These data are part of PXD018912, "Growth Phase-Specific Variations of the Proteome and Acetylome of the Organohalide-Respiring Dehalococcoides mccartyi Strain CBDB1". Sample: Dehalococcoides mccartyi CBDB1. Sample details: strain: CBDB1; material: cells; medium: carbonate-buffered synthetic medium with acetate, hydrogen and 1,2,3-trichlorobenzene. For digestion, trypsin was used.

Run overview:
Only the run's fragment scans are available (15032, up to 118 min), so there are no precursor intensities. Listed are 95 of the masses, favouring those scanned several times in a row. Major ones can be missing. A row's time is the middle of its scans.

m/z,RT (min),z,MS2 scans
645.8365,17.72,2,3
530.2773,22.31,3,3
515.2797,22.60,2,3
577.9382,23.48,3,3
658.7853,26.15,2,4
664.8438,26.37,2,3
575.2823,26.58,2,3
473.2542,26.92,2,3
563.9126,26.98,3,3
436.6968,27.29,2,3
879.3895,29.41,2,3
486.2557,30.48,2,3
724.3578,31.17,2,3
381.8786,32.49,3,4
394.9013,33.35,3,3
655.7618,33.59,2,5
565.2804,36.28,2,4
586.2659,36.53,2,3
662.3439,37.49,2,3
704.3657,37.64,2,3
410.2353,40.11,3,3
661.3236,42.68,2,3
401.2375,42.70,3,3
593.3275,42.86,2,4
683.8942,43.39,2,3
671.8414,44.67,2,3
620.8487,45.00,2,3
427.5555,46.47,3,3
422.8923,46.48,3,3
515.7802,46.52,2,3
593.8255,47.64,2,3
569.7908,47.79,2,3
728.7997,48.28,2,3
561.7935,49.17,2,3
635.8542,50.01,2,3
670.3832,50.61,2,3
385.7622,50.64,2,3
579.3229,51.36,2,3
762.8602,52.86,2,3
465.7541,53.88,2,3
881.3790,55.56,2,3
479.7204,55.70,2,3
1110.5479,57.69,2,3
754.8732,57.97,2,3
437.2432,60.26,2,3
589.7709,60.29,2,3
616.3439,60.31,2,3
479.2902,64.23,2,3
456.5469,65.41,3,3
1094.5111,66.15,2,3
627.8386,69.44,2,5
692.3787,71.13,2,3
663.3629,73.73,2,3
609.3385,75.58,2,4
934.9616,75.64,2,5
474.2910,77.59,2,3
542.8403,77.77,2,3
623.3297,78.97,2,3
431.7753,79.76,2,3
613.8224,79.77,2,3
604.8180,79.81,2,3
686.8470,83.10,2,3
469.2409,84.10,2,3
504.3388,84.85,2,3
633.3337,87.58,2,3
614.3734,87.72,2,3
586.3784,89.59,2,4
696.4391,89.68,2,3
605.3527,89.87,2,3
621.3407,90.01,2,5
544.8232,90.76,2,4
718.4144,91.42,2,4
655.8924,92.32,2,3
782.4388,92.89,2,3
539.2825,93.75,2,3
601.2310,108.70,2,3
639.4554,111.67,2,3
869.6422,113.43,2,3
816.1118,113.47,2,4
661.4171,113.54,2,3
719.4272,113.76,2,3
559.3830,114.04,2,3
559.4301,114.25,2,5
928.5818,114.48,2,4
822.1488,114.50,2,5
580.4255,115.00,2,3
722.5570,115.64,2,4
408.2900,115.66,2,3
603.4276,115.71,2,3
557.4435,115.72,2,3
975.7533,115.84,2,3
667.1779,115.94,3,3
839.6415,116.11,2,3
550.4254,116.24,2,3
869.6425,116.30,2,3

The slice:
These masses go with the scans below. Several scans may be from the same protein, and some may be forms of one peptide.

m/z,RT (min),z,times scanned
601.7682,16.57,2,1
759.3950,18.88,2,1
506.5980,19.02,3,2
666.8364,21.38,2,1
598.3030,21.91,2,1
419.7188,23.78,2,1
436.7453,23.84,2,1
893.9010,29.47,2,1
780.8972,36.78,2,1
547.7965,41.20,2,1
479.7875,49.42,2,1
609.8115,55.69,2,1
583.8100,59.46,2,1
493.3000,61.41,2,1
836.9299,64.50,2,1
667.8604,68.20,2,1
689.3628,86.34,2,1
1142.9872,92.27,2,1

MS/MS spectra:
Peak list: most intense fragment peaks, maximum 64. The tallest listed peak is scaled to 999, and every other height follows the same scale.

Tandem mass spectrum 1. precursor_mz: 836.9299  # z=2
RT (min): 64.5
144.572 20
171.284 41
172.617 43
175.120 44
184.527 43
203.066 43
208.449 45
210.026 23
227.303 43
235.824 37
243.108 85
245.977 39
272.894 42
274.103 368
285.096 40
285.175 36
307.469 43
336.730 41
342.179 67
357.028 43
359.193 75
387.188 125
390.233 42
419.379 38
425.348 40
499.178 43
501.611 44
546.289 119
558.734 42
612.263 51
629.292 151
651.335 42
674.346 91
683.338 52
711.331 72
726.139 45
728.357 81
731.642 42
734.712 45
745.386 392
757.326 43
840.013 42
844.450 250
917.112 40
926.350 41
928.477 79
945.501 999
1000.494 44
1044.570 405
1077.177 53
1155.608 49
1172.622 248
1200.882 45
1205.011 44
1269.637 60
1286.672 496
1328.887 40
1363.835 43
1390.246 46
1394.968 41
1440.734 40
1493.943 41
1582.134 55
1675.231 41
Sequences that fit:
  SDAINQVTVAQELER: confident, 99%
Protein: Replicative DNA helicase (dnaB, A0A916KM11)
Assigned peaks: {"y1": 175.120, "b2": 203.066, "internal NQ": 243.108, "b3": 274.103, "internal NQV": 342.179, "a4": 359.193, "b4": 387.188, "y4": 546.289, "b6-17": 612.263, "b6": 629.292, "y5": 674.346, "b7-17": 711.331, "b7": 728.357, "y6": 745.386, "y7": 844.450, "b9": 928.477, "y8": 945.501, "y9": 1044.570, "y10-17": 1155.608, "y10": 1172.622, "y11-17": 1269.637, "y11": 1286.672}

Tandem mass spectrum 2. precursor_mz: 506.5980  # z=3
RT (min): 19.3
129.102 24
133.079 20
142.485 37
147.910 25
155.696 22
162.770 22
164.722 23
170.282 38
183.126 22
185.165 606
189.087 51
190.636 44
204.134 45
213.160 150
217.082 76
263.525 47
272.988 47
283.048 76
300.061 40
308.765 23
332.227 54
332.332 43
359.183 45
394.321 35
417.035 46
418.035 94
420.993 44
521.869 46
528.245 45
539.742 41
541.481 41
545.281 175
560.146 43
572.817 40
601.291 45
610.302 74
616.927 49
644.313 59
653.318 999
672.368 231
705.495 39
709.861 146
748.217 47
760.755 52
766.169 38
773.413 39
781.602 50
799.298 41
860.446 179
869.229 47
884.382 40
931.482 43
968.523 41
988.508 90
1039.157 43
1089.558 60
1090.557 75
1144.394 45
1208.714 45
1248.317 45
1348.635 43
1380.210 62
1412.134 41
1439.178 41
Sequences that fit:
  VISETGASTPQDKGK: confident, 99%
Protein: GatB domain containing protein (cbdbA292, A0A916KLU0)
Assigned peaks: {"y1-18": 129.102, "a2": 185.165, "internal ST": 189.087, "y2": 204.134, "b2": 213.160, "internal SE": 217.082, "y3": 332.227, "y11^2+": 545.281, "y12-17^2+": 601.291, "y13-18^2+": 644.313, "y13^2+": 653.318, "y6": 672.368, "y14^2+": 709.861, "y7": 773.413, "y8": 860.446, "y9": 931.482, "y10": 988.508, "y11": 1089.558, "y11 13C": 1090.557}

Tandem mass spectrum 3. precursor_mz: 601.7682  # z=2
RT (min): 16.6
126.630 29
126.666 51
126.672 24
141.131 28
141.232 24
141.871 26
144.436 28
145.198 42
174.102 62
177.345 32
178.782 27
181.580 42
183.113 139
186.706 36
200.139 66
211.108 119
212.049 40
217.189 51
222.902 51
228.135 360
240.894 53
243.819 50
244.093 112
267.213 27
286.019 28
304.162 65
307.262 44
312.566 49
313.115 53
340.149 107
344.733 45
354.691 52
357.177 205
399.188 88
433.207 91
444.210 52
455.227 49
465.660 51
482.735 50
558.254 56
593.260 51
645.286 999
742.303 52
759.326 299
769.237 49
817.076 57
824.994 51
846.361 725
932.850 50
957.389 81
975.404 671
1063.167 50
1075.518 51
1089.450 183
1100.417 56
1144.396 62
Sequences that fit:
  LNESNPDEER: confident, 99%
Protein: Replicative DNA helicase (dnaB, A0A916KM11)
Assigned peaks: {"a2": 200.139, "b2-17": 211.108, "b2": 228.135, "internal NE": 244.093, "y2": 304.162, "b3-17": 340.149, "b3": 357.177, "y3": 433.207, "b4": 444.210, "b5": 558.254, "p-17^2+": 593.260, "y5": 645.286, "y6-17": 742.303, "y6": 759.326, "y7": 846.361, "y8-18": 957.389, "y8": 975.404, "y9": 1089.450}

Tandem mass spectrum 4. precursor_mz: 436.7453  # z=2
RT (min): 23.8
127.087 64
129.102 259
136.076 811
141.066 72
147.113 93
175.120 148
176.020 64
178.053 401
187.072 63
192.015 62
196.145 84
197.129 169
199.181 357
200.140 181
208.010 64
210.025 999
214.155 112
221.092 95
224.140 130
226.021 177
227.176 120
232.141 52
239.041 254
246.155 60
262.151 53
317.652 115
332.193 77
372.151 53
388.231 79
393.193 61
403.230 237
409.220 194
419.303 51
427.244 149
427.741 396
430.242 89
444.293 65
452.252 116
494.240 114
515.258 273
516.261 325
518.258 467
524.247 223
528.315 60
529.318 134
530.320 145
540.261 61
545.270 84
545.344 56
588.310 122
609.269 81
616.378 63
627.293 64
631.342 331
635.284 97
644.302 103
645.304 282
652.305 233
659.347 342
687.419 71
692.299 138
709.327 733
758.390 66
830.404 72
Sequences that fit:
  QLIDAGQK: probable, 90%
Protein: Replicative DNA helicase (dnaB, A0A916KM11)
Assigned peaks: {"y1-18": 129.102, "y1": 147.113, "a2": 214.155, "b2-18": 224.140, "y3": 332.193, "y4": 403.230, "p-18^2+": 427.741, "b4-18": 452.252, "y5": 518.258, "y6": 631.342}
Likely also present: YGQDFSR (2+, m/z 436.70): y1 175.120, b2 221.092, y2 262.151, y3 409.220, y4 524.247, y5 652.305, y6 709.327

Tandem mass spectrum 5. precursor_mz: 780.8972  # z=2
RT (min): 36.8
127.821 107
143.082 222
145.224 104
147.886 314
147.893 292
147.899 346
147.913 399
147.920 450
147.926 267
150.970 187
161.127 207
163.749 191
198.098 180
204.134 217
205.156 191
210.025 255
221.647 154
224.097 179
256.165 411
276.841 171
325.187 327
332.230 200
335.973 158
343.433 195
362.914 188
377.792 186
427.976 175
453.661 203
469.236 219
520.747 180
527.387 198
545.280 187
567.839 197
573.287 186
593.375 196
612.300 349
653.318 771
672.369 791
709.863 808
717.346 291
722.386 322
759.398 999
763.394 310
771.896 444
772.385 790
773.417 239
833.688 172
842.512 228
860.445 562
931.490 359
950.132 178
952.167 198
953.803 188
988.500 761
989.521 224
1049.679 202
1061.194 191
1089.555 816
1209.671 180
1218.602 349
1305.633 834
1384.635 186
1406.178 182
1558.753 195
Compared with scan 2, the neutral mass is about 43.01 Da heavier. Shared peaks include scan 2's y7, y8, y9, y10, y11, y11^2+, y13^2+ and y14^2+. Moved by the same mass: scan 2's b2 to 256.165.
Sequences that fit:
  (carb)-VISETGASTPQDKGK: likely, 80%
Protein: GatB domain containing protein (cbdbA292, A0A916KLU0), if the peptide is right
Assigned peaks: {"b1": 143.082, "y2": 204.134, "b2": 256.165, "b3-18": 325.187, "y3": 332.230, "y11^2+": 545.280, "b5": 573.287, "b6-18": 612.300, "y13^2+": 653.318, "y6": 672.369, "y14^2+": 709.863, "p-18^2+": 771.896, "p-17^2+": 772.385, "y7": 773.417, "y8": 860.445, "y9": 931.490, "y10": 988.500, "y11": 1089.555, "y12": 1218.602, "y13": 1305.633}

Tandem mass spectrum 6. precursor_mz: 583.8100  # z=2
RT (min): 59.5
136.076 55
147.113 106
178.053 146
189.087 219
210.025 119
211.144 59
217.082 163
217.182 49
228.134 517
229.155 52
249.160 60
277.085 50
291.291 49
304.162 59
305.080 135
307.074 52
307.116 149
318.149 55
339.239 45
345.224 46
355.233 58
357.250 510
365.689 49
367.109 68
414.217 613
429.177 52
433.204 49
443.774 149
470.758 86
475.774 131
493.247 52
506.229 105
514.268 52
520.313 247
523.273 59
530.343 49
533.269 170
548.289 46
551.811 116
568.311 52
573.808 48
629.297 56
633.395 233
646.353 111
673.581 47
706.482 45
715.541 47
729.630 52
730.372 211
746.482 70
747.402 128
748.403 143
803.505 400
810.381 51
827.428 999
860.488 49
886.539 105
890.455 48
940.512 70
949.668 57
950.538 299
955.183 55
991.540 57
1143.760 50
Sequences that fit:
  SEM(ox)GLLYPIK: confident, 99%
Protein: GGDEF domain (cbdbA1335, A0A916KN08)
Assigned peaks: {"immonium Y": 136.076, "y1": 147.113, "a2": 189.087, "b2": 217.082, "internal M(ox)GL": 318.149, "y3-18": 339.239, "y3": 357.250, "y8-64^2+": 443.774, "y8^2+": 475.774, "y4": 520.313, "p-64^2+": 551.811, "b6-18": 629.297, "y5": 633.395, "y6": 746.482, "y7": 803.505, "y8-64": 886.539, "y8": 950.538}
Likely also present: LNIPPLSEER (2+, m/z 584.32): b2 228.134, y2 304.162, y3 433.204, y6 730.372, y7 827.428, y8 940.512

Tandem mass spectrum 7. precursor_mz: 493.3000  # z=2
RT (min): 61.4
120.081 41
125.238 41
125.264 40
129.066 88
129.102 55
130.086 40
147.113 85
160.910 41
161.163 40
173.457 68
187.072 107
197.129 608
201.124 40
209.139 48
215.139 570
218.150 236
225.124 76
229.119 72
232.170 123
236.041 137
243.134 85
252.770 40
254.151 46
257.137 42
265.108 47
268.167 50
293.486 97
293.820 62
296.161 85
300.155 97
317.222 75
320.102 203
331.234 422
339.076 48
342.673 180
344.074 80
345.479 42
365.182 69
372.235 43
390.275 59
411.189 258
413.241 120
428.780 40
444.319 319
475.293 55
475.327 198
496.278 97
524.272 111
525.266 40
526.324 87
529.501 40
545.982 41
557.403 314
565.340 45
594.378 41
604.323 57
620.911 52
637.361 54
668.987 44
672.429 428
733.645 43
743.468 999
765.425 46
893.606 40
Sequences that fit:
  EIADIIIAK: confident, 99%
Protein: Replicative DNA helicase (dnaB, A0A916KM11)
Assigned peaks: {"y1-18": 129.102, "y1-17": 130.086, "y1": 147.113, "internal AD": 187.072, "y2-17": 201.124, "a2": 215.139, "y2": 218.150, "b2-18": 225.124, "internal DI": 229.119, "b2": 243.134, "b3-18": 296.161, "internal IAD": 300.155, "y3": 331.234, "y7^2+": 372.235, "b4-18": 411.189, "internal IADI": 413.241, "y8^2+": 428.780, "y4": 444.319, "b5-18": 524.272, "y5": 557.403, "b6-18": 637.361, "y6": 672.429, "y7": 743.468}

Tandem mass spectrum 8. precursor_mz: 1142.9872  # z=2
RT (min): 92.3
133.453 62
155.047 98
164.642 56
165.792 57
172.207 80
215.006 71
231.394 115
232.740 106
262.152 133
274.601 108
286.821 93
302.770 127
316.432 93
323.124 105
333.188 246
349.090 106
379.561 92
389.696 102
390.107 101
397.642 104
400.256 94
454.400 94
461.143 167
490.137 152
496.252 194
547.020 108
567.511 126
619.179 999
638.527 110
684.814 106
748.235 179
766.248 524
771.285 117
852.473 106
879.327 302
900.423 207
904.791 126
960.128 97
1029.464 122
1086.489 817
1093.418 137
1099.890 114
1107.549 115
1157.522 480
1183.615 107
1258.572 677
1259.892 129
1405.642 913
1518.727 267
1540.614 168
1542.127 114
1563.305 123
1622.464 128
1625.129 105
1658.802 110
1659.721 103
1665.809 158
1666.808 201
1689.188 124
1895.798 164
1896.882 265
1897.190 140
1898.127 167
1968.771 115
Sequences that fit: unidentified

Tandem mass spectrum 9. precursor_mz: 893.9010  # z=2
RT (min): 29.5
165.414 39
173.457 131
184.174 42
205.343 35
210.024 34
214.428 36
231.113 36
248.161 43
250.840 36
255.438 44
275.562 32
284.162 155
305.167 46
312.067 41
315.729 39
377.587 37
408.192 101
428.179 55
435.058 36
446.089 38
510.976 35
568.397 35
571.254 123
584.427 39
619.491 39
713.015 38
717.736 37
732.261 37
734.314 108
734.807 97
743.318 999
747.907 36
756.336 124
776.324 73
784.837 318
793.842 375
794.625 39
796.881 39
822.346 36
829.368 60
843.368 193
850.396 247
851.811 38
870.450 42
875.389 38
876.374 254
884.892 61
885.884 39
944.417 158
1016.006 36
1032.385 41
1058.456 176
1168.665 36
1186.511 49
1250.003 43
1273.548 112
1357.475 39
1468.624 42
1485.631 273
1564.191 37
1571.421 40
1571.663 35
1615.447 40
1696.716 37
Sequences that fit:
  LSTPDSQNTSGQYC(cam)TK: confident, 99%
Protein: Zinc-ribbon domain-containing protein (cbdbA229, A0A916NU80)
Assigned peaks: {"y2": 248.161, "b3-18": 284.162, "y3": 408.192, "internal PDSQ": 428.179, "y4": 571.254, "y13-18^2+": 734.314, "y13-17^2+": 734.807, "y13^2+": 743.318, "y6": 756.336, "y14-18^2+": 784.837, "y14^2+": 793.842, "p-18^2+": 884.892, "y9": 1058.456, "y10": 1186.511, "y11": 1273.548, "y13": 1485.631}

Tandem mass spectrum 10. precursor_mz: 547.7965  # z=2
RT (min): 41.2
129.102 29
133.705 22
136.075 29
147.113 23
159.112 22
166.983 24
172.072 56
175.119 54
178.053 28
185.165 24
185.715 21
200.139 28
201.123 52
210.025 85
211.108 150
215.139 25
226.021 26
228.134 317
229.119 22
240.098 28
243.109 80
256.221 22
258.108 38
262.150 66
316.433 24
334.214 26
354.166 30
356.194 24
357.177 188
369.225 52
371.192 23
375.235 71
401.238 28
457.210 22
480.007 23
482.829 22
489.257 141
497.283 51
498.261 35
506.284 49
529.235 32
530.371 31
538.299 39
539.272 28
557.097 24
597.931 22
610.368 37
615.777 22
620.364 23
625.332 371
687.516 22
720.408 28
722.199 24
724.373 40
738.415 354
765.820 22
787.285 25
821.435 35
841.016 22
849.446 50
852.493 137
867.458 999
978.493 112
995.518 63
Sequences that fit:
  VQEISYISR: confident, 99%
Protein: Replicative DNA helicase (dnaB, A0A916KM11)
Assigned peaks: {"immonium Y": 136.075, "y1": 175.119, "a2": 200.139, "internal IS": 201.123, "b2-17": 211.108, "b2": 228.134, "internal QE-18": 240.098, "internal QE": 258.108, "y2": 262.150, "b3": 357.177, "internal QEI": 371.192, "y3": 375.235, "y8-18^2+": 489.257, "y8^2+": 498.261, "y4": 538.299, "y5": 625.332, "y6-18": 720.408, "y6": 738.415, "y7-18": 849.446, "y7": 867.458, "y8-17": 978.493, "y8": 995.518}

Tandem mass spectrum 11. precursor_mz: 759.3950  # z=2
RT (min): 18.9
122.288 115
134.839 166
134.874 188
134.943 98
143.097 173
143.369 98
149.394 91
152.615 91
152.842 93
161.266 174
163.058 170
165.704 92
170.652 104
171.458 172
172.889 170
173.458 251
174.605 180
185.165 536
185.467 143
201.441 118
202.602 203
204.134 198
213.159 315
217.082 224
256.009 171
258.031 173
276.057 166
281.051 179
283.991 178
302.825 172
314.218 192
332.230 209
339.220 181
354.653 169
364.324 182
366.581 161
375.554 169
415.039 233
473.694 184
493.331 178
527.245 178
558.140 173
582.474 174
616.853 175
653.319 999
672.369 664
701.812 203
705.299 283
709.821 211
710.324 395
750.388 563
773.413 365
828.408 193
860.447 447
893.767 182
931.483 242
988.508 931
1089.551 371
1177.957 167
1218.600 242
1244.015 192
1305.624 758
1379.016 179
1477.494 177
Same neutral mass as scan 2, at another charge and at about the same time. Shared peaks include scan 2's y3, y6, y7, y8, y9, y10, y11 and y13^2+.
Sequences that fit:
  VISETGASTPQDKGK: confident, 99%
Protein: GatB domain containing protein (cbdbA292, A0A916KLU0)
Assigned peaks: {"a2": 185.165, "y2": 204.134, "b2": 213.159, "internal SE": 217.082, "y3-18": 314.218, "y3": 332.230, "y13^2+": 653.319, "y6": 672.369, "p-18^2+": 750.388, "y7": 773.413, "b9-18": 828.408, "y8": 860.447, "y9": 931.483, "y10": 988.508, "y11": 1089.551, "y12": 1218.600, "y13": 1305.624}

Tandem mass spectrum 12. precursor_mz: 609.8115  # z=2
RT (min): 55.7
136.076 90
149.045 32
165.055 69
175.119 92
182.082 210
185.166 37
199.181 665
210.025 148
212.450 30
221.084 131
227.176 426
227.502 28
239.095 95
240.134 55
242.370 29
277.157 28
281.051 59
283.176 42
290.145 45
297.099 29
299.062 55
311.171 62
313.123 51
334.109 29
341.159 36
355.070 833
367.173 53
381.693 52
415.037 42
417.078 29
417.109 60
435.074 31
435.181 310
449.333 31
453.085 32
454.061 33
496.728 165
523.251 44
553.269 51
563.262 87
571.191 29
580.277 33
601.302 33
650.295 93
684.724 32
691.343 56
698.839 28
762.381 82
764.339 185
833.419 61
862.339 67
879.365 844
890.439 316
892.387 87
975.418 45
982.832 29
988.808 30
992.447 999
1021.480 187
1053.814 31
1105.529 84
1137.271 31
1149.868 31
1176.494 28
Sequences that fit:
  LLIDNSC(cam)LDR: confident, 99%
Protein: Acetylornithine aminotransferase (argD, A0A916P5C2)
Assigned peaks: {"y1": 175.119, "a2": 199.181, "b2": 227.176, "y2": 290.145, "y8^2+": 496.728, "y9^2+": 553.269, "y4": 563.262, "p-17^2+": 601.302, "y5": 650.295, "y6": 764.339, "y7-17": 862.339, "y7": 879.365, "y8-17": 975.418, "y8": 992.447, "y9": 1105.529}

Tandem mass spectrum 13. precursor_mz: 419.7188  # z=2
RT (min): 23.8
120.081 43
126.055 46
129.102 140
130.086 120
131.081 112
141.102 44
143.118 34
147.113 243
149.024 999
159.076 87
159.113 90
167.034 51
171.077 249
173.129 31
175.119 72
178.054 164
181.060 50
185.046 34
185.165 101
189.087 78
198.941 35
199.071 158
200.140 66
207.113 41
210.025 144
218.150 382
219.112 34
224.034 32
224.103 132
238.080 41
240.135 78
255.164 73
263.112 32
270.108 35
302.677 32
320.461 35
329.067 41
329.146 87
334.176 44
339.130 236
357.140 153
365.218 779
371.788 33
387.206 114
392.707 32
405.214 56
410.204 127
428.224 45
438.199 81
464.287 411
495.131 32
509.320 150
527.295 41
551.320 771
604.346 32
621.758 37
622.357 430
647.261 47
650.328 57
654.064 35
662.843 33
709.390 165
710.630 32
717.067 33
Sequences that fit:
  ESASVFAK: confident, 99%
Protein: Acetylornithine aminotransferase (argD, A0A916P5C2)
Assigned peaks: {"immonium F": 120.081, "y1-18": 129.102, "y1-17": 130.086, "internal SA-28": 131.081, "y1": 147.113, "internal SA": 159.076, "a2": 189.087, "b2-18": 199.071, "y2-18": 200.140, "y2": 218.150, "internal FA": 219.112, "b3-18": 270.108, "y6-18^2+": 302.677, "internal SVF": 334.176, "b4-18": 357.140, "y3": 365.218, "internal ASVF": 405.214, "y4": 464.287, "y5": 551.320, "y6-18": 604.346, "y6": 622.357, "y7": 709.390}

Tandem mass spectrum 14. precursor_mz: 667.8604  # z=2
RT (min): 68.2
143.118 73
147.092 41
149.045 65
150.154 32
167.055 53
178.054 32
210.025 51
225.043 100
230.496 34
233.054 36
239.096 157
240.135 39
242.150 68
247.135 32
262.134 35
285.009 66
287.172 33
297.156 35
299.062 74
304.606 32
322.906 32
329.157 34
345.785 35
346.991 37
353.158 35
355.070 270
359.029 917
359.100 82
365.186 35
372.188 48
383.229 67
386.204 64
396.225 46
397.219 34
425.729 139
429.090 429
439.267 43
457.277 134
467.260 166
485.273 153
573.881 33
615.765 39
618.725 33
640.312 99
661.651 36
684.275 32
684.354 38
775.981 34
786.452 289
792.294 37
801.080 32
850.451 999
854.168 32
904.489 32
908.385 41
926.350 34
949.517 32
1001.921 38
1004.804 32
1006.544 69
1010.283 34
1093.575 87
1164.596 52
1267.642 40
Sequences that fit:
  GLASGVPIGAFM(ox)AK: confident, 99%
Protein: Acetylornithine aminotransferase (argD, A0A916P5C2)
Assigned peaks: {"a2": 143.118, "b3": 242.150, "y3": 365.186, "b5": 386.204, "y8^2+": 425.729, "a6": 457.277, "b6-18": 467.260, "b6": 485.273, "y6": 640.312, "y8-64": 786.452, "y8": 850.451, "y9": 949.517, "y10": 1006.544, "y11": 1093.575}

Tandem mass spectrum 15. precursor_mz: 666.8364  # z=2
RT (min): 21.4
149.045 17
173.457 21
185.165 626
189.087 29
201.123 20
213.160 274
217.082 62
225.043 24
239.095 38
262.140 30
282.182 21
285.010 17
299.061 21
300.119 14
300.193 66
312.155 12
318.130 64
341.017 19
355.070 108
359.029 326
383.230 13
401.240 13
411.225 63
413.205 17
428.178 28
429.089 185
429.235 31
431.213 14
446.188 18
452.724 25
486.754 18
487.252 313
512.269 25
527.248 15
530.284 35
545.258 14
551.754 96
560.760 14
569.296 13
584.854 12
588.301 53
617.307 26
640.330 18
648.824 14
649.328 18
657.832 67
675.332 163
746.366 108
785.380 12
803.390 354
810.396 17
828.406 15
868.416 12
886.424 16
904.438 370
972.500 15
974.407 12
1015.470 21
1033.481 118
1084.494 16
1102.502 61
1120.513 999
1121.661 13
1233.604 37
Relative to scan 2, this peptide measures about 185.11 Da lighter. Recurring here: that scan's b2. Shifted by that mass: scan 2's y6 to 487.252 (y4 here), y7 to 588.301 (y5 here), y8 to 675.332 (y6 here), y9 to 746.366 (y7 here), y10 to 803.390 (y8 here).
Sequences that fit:
  VISETGASTPQDK: confident, 99%
Protein: GatB domain containing protein (cbdbA292, A0A916KLU0)
Assigned peaks: {"a2": 185.165, "internal ST": 189.087, "internal IS": 201.123, "b2": 213.160, "internal SE": 217.082, "y2": 262.140, "b3-18": 282.182, "internal SET-18": 300.119, "b3": 300.193, "internal SET": 318.130, "a4": 401.240, "b4-18": 411.225, "b4": 429.235, "internal ISET": 431.213, "y9^2+": 452.724, "y4": 487.252, "b5-18": 512.269, "b5": 530.284, "y11-18^2+": 551.754, "y11^2+": 560.760, "b6-18": 569.296, "y5": 588.301, "y12^2+": 617.307, "b7-18": 640.330, "p-18^2+": 657.832, "y6": 675.332, "y7": 746.366, "y8-18": 785.380, "y8": 803.390, "b9-18": 828.406, "y9-18": 886.424, "y9": 904.438, "y10-18": 1015.470, "y10": 1033.481, "y11-18": 1102.502, "y11": 1120.513, "y12": 1233.604}

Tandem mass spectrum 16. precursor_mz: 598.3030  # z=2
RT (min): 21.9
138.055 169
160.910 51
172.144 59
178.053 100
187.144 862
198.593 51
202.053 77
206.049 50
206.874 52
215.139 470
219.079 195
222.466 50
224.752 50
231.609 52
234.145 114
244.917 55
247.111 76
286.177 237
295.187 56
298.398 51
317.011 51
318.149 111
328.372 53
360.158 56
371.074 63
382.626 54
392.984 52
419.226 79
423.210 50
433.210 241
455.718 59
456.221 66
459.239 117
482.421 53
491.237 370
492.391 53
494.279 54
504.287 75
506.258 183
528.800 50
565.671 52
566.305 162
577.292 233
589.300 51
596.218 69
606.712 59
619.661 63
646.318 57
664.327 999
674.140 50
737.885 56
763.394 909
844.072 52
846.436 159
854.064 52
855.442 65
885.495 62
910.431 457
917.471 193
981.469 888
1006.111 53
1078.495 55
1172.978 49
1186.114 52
Sequences that fit:
  TLAM(ox)VSASGQSK: confident, 99%
Protein: Acetylornithine aminotransferase (argD, A0A916P5C2)
Assigned peaks: {"a2": 187.144, "b2": 215.139, "internal AM(ox)": 219.079, "y2": 234.145, "internal M(ox)V": 247.111, "b3": 286.177, "internal AM(ox)V": 318.149, "y4": 419.226, "b4": 433.210, "y9^2+": 455.718, "y9^2+ 13C": 456.221, "y10-64^2+": 459.239, "y10^2+": 491.237, "y5": 506.258, "p-64^2+": 566.305, "y6": 577.292, "p-18^2+": 589.300, "y7-18": 646.318, "y7": 664.327, "y8": 763.394, "y9-64": 846.436, "y9": 910.431, "y10-64": 917.471, "y10": 981.469}

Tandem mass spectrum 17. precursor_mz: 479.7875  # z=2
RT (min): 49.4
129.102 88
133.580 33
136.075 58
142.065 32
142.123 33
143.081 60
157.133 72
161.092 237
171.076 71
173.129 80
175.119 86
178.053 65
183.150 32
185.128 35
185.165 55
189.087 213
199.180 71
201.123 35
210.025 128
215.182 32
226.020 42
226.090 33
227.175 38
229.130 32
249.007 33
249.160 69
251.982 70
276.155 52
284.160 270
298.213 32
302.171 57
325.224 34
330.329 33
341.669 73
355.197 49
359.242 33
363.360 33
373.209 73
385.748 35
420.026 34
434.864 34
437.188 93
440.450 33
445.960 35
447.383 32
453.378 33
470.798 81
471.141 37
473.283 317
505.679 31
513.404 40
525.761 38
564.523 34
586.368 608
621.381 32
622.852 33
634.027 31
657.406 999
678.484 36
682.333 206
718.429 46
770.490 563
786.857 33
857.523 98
Sequences that fit:
  TSLALNIAR: confident, 99%
Protein: Replicative DNA helicase (dnaB, A0A916KM11)
Assigned peaks: {"internal LA-28": 157.133, "a2": 161.092, "b2-18": 171.076, "internal SL-28": 173.129, "y1": 175.119, "internal LA": 185.128, "b2": 189.087, "internal SL": 201.123, "y2-17": 229.130, "b3-18": 284.160, "internal LAL": 298.213, "b3": 302.171, "b4-18": 355.197, "y3": 359.242, "b4": 373.209, "y7^2+": 385.748, "y4": 473.283, "y5": 586.368, "y6": 657.406, "y7": 770.490, "y8": 857.523}

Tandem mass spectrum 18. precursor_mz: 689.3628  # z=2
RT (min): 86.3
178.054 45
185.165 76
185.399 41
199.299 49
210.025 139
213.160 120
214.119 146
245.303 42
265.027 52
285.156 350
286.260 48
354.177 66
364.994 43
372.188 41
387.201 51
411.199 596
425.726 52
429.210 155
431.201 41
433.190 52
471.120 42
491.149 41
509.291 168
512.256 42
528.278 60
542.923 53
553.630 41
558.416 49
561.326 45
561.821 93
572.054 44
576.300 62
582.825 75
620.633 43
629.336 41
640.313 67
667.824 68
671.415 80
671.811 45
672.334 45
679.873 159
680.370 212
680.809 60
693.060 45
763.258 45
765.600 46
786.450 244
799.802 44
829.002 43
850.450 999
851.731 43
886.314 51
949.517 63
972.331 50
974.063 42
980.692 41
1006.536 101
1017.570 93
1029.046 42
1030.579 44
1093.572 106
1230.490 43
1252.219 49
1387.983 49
Against scan 14, the neutral mass is about 43.00 Da heavier. Recurring here: that scan's y6, y8, y8^2+, y9, y10 and y11. Moved by the same mass: scan 14's b3 to 285.156, b5 to 429.210, b6 to 528.278.
Sequences that fit:
  (carb)-GLASGVPIGAFM(ox)AK: probable, 90%
Protein: Acetylornithine aminotransferase (argD, A0A916P5C2)
Assigned peaks: {"b2": 214.119, "b3": 285.156, "b4-18": 354.177, "b4": 372.188, "b5-18": 411.199, "y8^2+": 425.726, "b5": 429.210, "y4": 512.256, "b6": 528.278, "y6": 640.313, "y8-64": 786.450, "y8": 850.450, "y9": 949.517, "y10": 1006.536, "y11": 1093.572}

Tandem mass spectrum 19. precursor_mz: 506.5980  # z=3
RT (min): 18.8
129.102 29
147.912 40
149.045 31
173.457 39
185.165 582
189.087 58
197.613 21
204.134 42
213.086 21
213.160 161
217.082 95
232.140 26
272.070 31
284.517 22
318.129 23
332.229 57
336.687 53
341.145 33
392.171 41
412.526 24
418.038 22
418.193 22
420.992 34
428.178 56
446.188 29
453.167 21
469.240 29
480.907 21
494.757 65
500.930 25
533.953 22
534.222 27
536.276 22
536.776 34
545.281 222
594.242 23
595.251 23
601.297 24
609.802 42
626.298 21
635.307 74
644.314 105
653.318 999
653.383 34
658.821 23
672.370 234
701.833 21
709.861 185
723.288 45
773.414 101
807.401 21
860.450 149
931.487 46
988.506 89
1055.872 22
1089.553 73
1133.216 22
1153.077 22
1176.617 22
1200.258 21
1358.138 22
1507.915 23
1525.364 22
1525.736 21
Same precursor as scan 2. Shared peaks include scan 2's y7, y8, y9, y10, y11, y11^2+, y13^2+ and y14^2+.
Sequences that fit:
  VISETGASTPQDKGK: confident, 99%
Protein: GatB domain containing protein (cbdbA292, A0A916KLU0)
Assigned peaks: {"y1-18": 129.102, "a2": 185.165, "internal ST": 189.087, "y2": 204.134, "b2": 213.160, "internal SE": 217.082, "internal SET": 318.129, "y3": 332.229, "y6^2+": 336.687, "internal PQD": 341.145, "internal PQDK": 469.240, "y10^2+": 494.757, "y11-18^2+": 536.276, "y11^2+": 545.281, "y12^2+": 609.802, "y13-18^2+": 644.314, "y13^2+": 653.318, "y6": 672.370, "y14^2+": 709.861, "y7": 773.414, "y8": 860.450, "y9": 931.487, "y10": 988.506, "y11": 1089.553}

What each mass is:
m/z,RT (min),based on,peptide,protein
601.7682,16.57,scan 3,LNESNPDEER,dnaB
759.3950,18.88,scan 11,VISETGASTPQDKGK,cbdbA292
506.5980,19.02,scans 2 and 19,VISETGASTPQDKGK,cbdbA292
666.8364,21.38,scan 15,VISETGASTPQDK,cbdbA292
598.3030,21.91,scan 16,TLAM(ox)VSASGQSK,argD
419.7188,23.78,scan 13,ESASVFAK,argD
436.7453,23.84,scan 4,QLIDAGQK,dnaB
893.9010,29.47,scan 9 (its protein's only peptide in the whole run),LSTPDSQNTSGQYC(cam)TK,cbdbA229 (rests on one peptide)
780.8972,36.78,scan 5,(carb)-VISETGASTPQDKGK (uncertain),"cbdbA292, if the peptide is right"
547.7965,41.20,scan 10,VQEISYISR,dnaB
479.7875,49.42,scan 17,TSLALNIAR,dnaB
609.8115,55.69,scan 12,LLIDNSC(cam)LDR,argD
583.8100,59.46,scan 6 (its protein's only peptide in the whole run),SEM(ox)GLLYPIK,GGDEF domain (A0A916KN08) (rests on one peptide)
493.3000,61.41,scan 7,EIADIIIAK,dnaB
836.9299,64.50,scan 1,SDAINQVTVAQELER,dnaB
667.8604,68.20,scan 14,GLASGVPIGAFM(ox)AK,argD
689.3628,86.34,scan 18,(carb)-GLASGVPIGAFM(ox)AK,argD
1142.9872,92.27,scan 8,unassigned,-

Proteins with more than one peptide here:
- Scans 1, 3, 4, 7, 10 and 17: 6 peptides of Replicative DNA helicase (dnaB, A0A916KM11). These scans cover residues 59-73, 114-121, 215-223, 263-272, 334-342 and 418-426 of its 458 residues.
- Scans 2, 11, 15 and 19: 2 peptides of GatB domain containing protein (cbdbA292, A0A916KLU0). These scans cover residues 107-121 of its 149 residues. Scan 5 may belong here too.
- Scans 12, 13, 14, 16 and 18: 4 peptides of Acetylornithine aminotransferase (argD, A0A916P5C2). These scans cover residues 87-96, 139-150 and 250-271 of its 398 residues.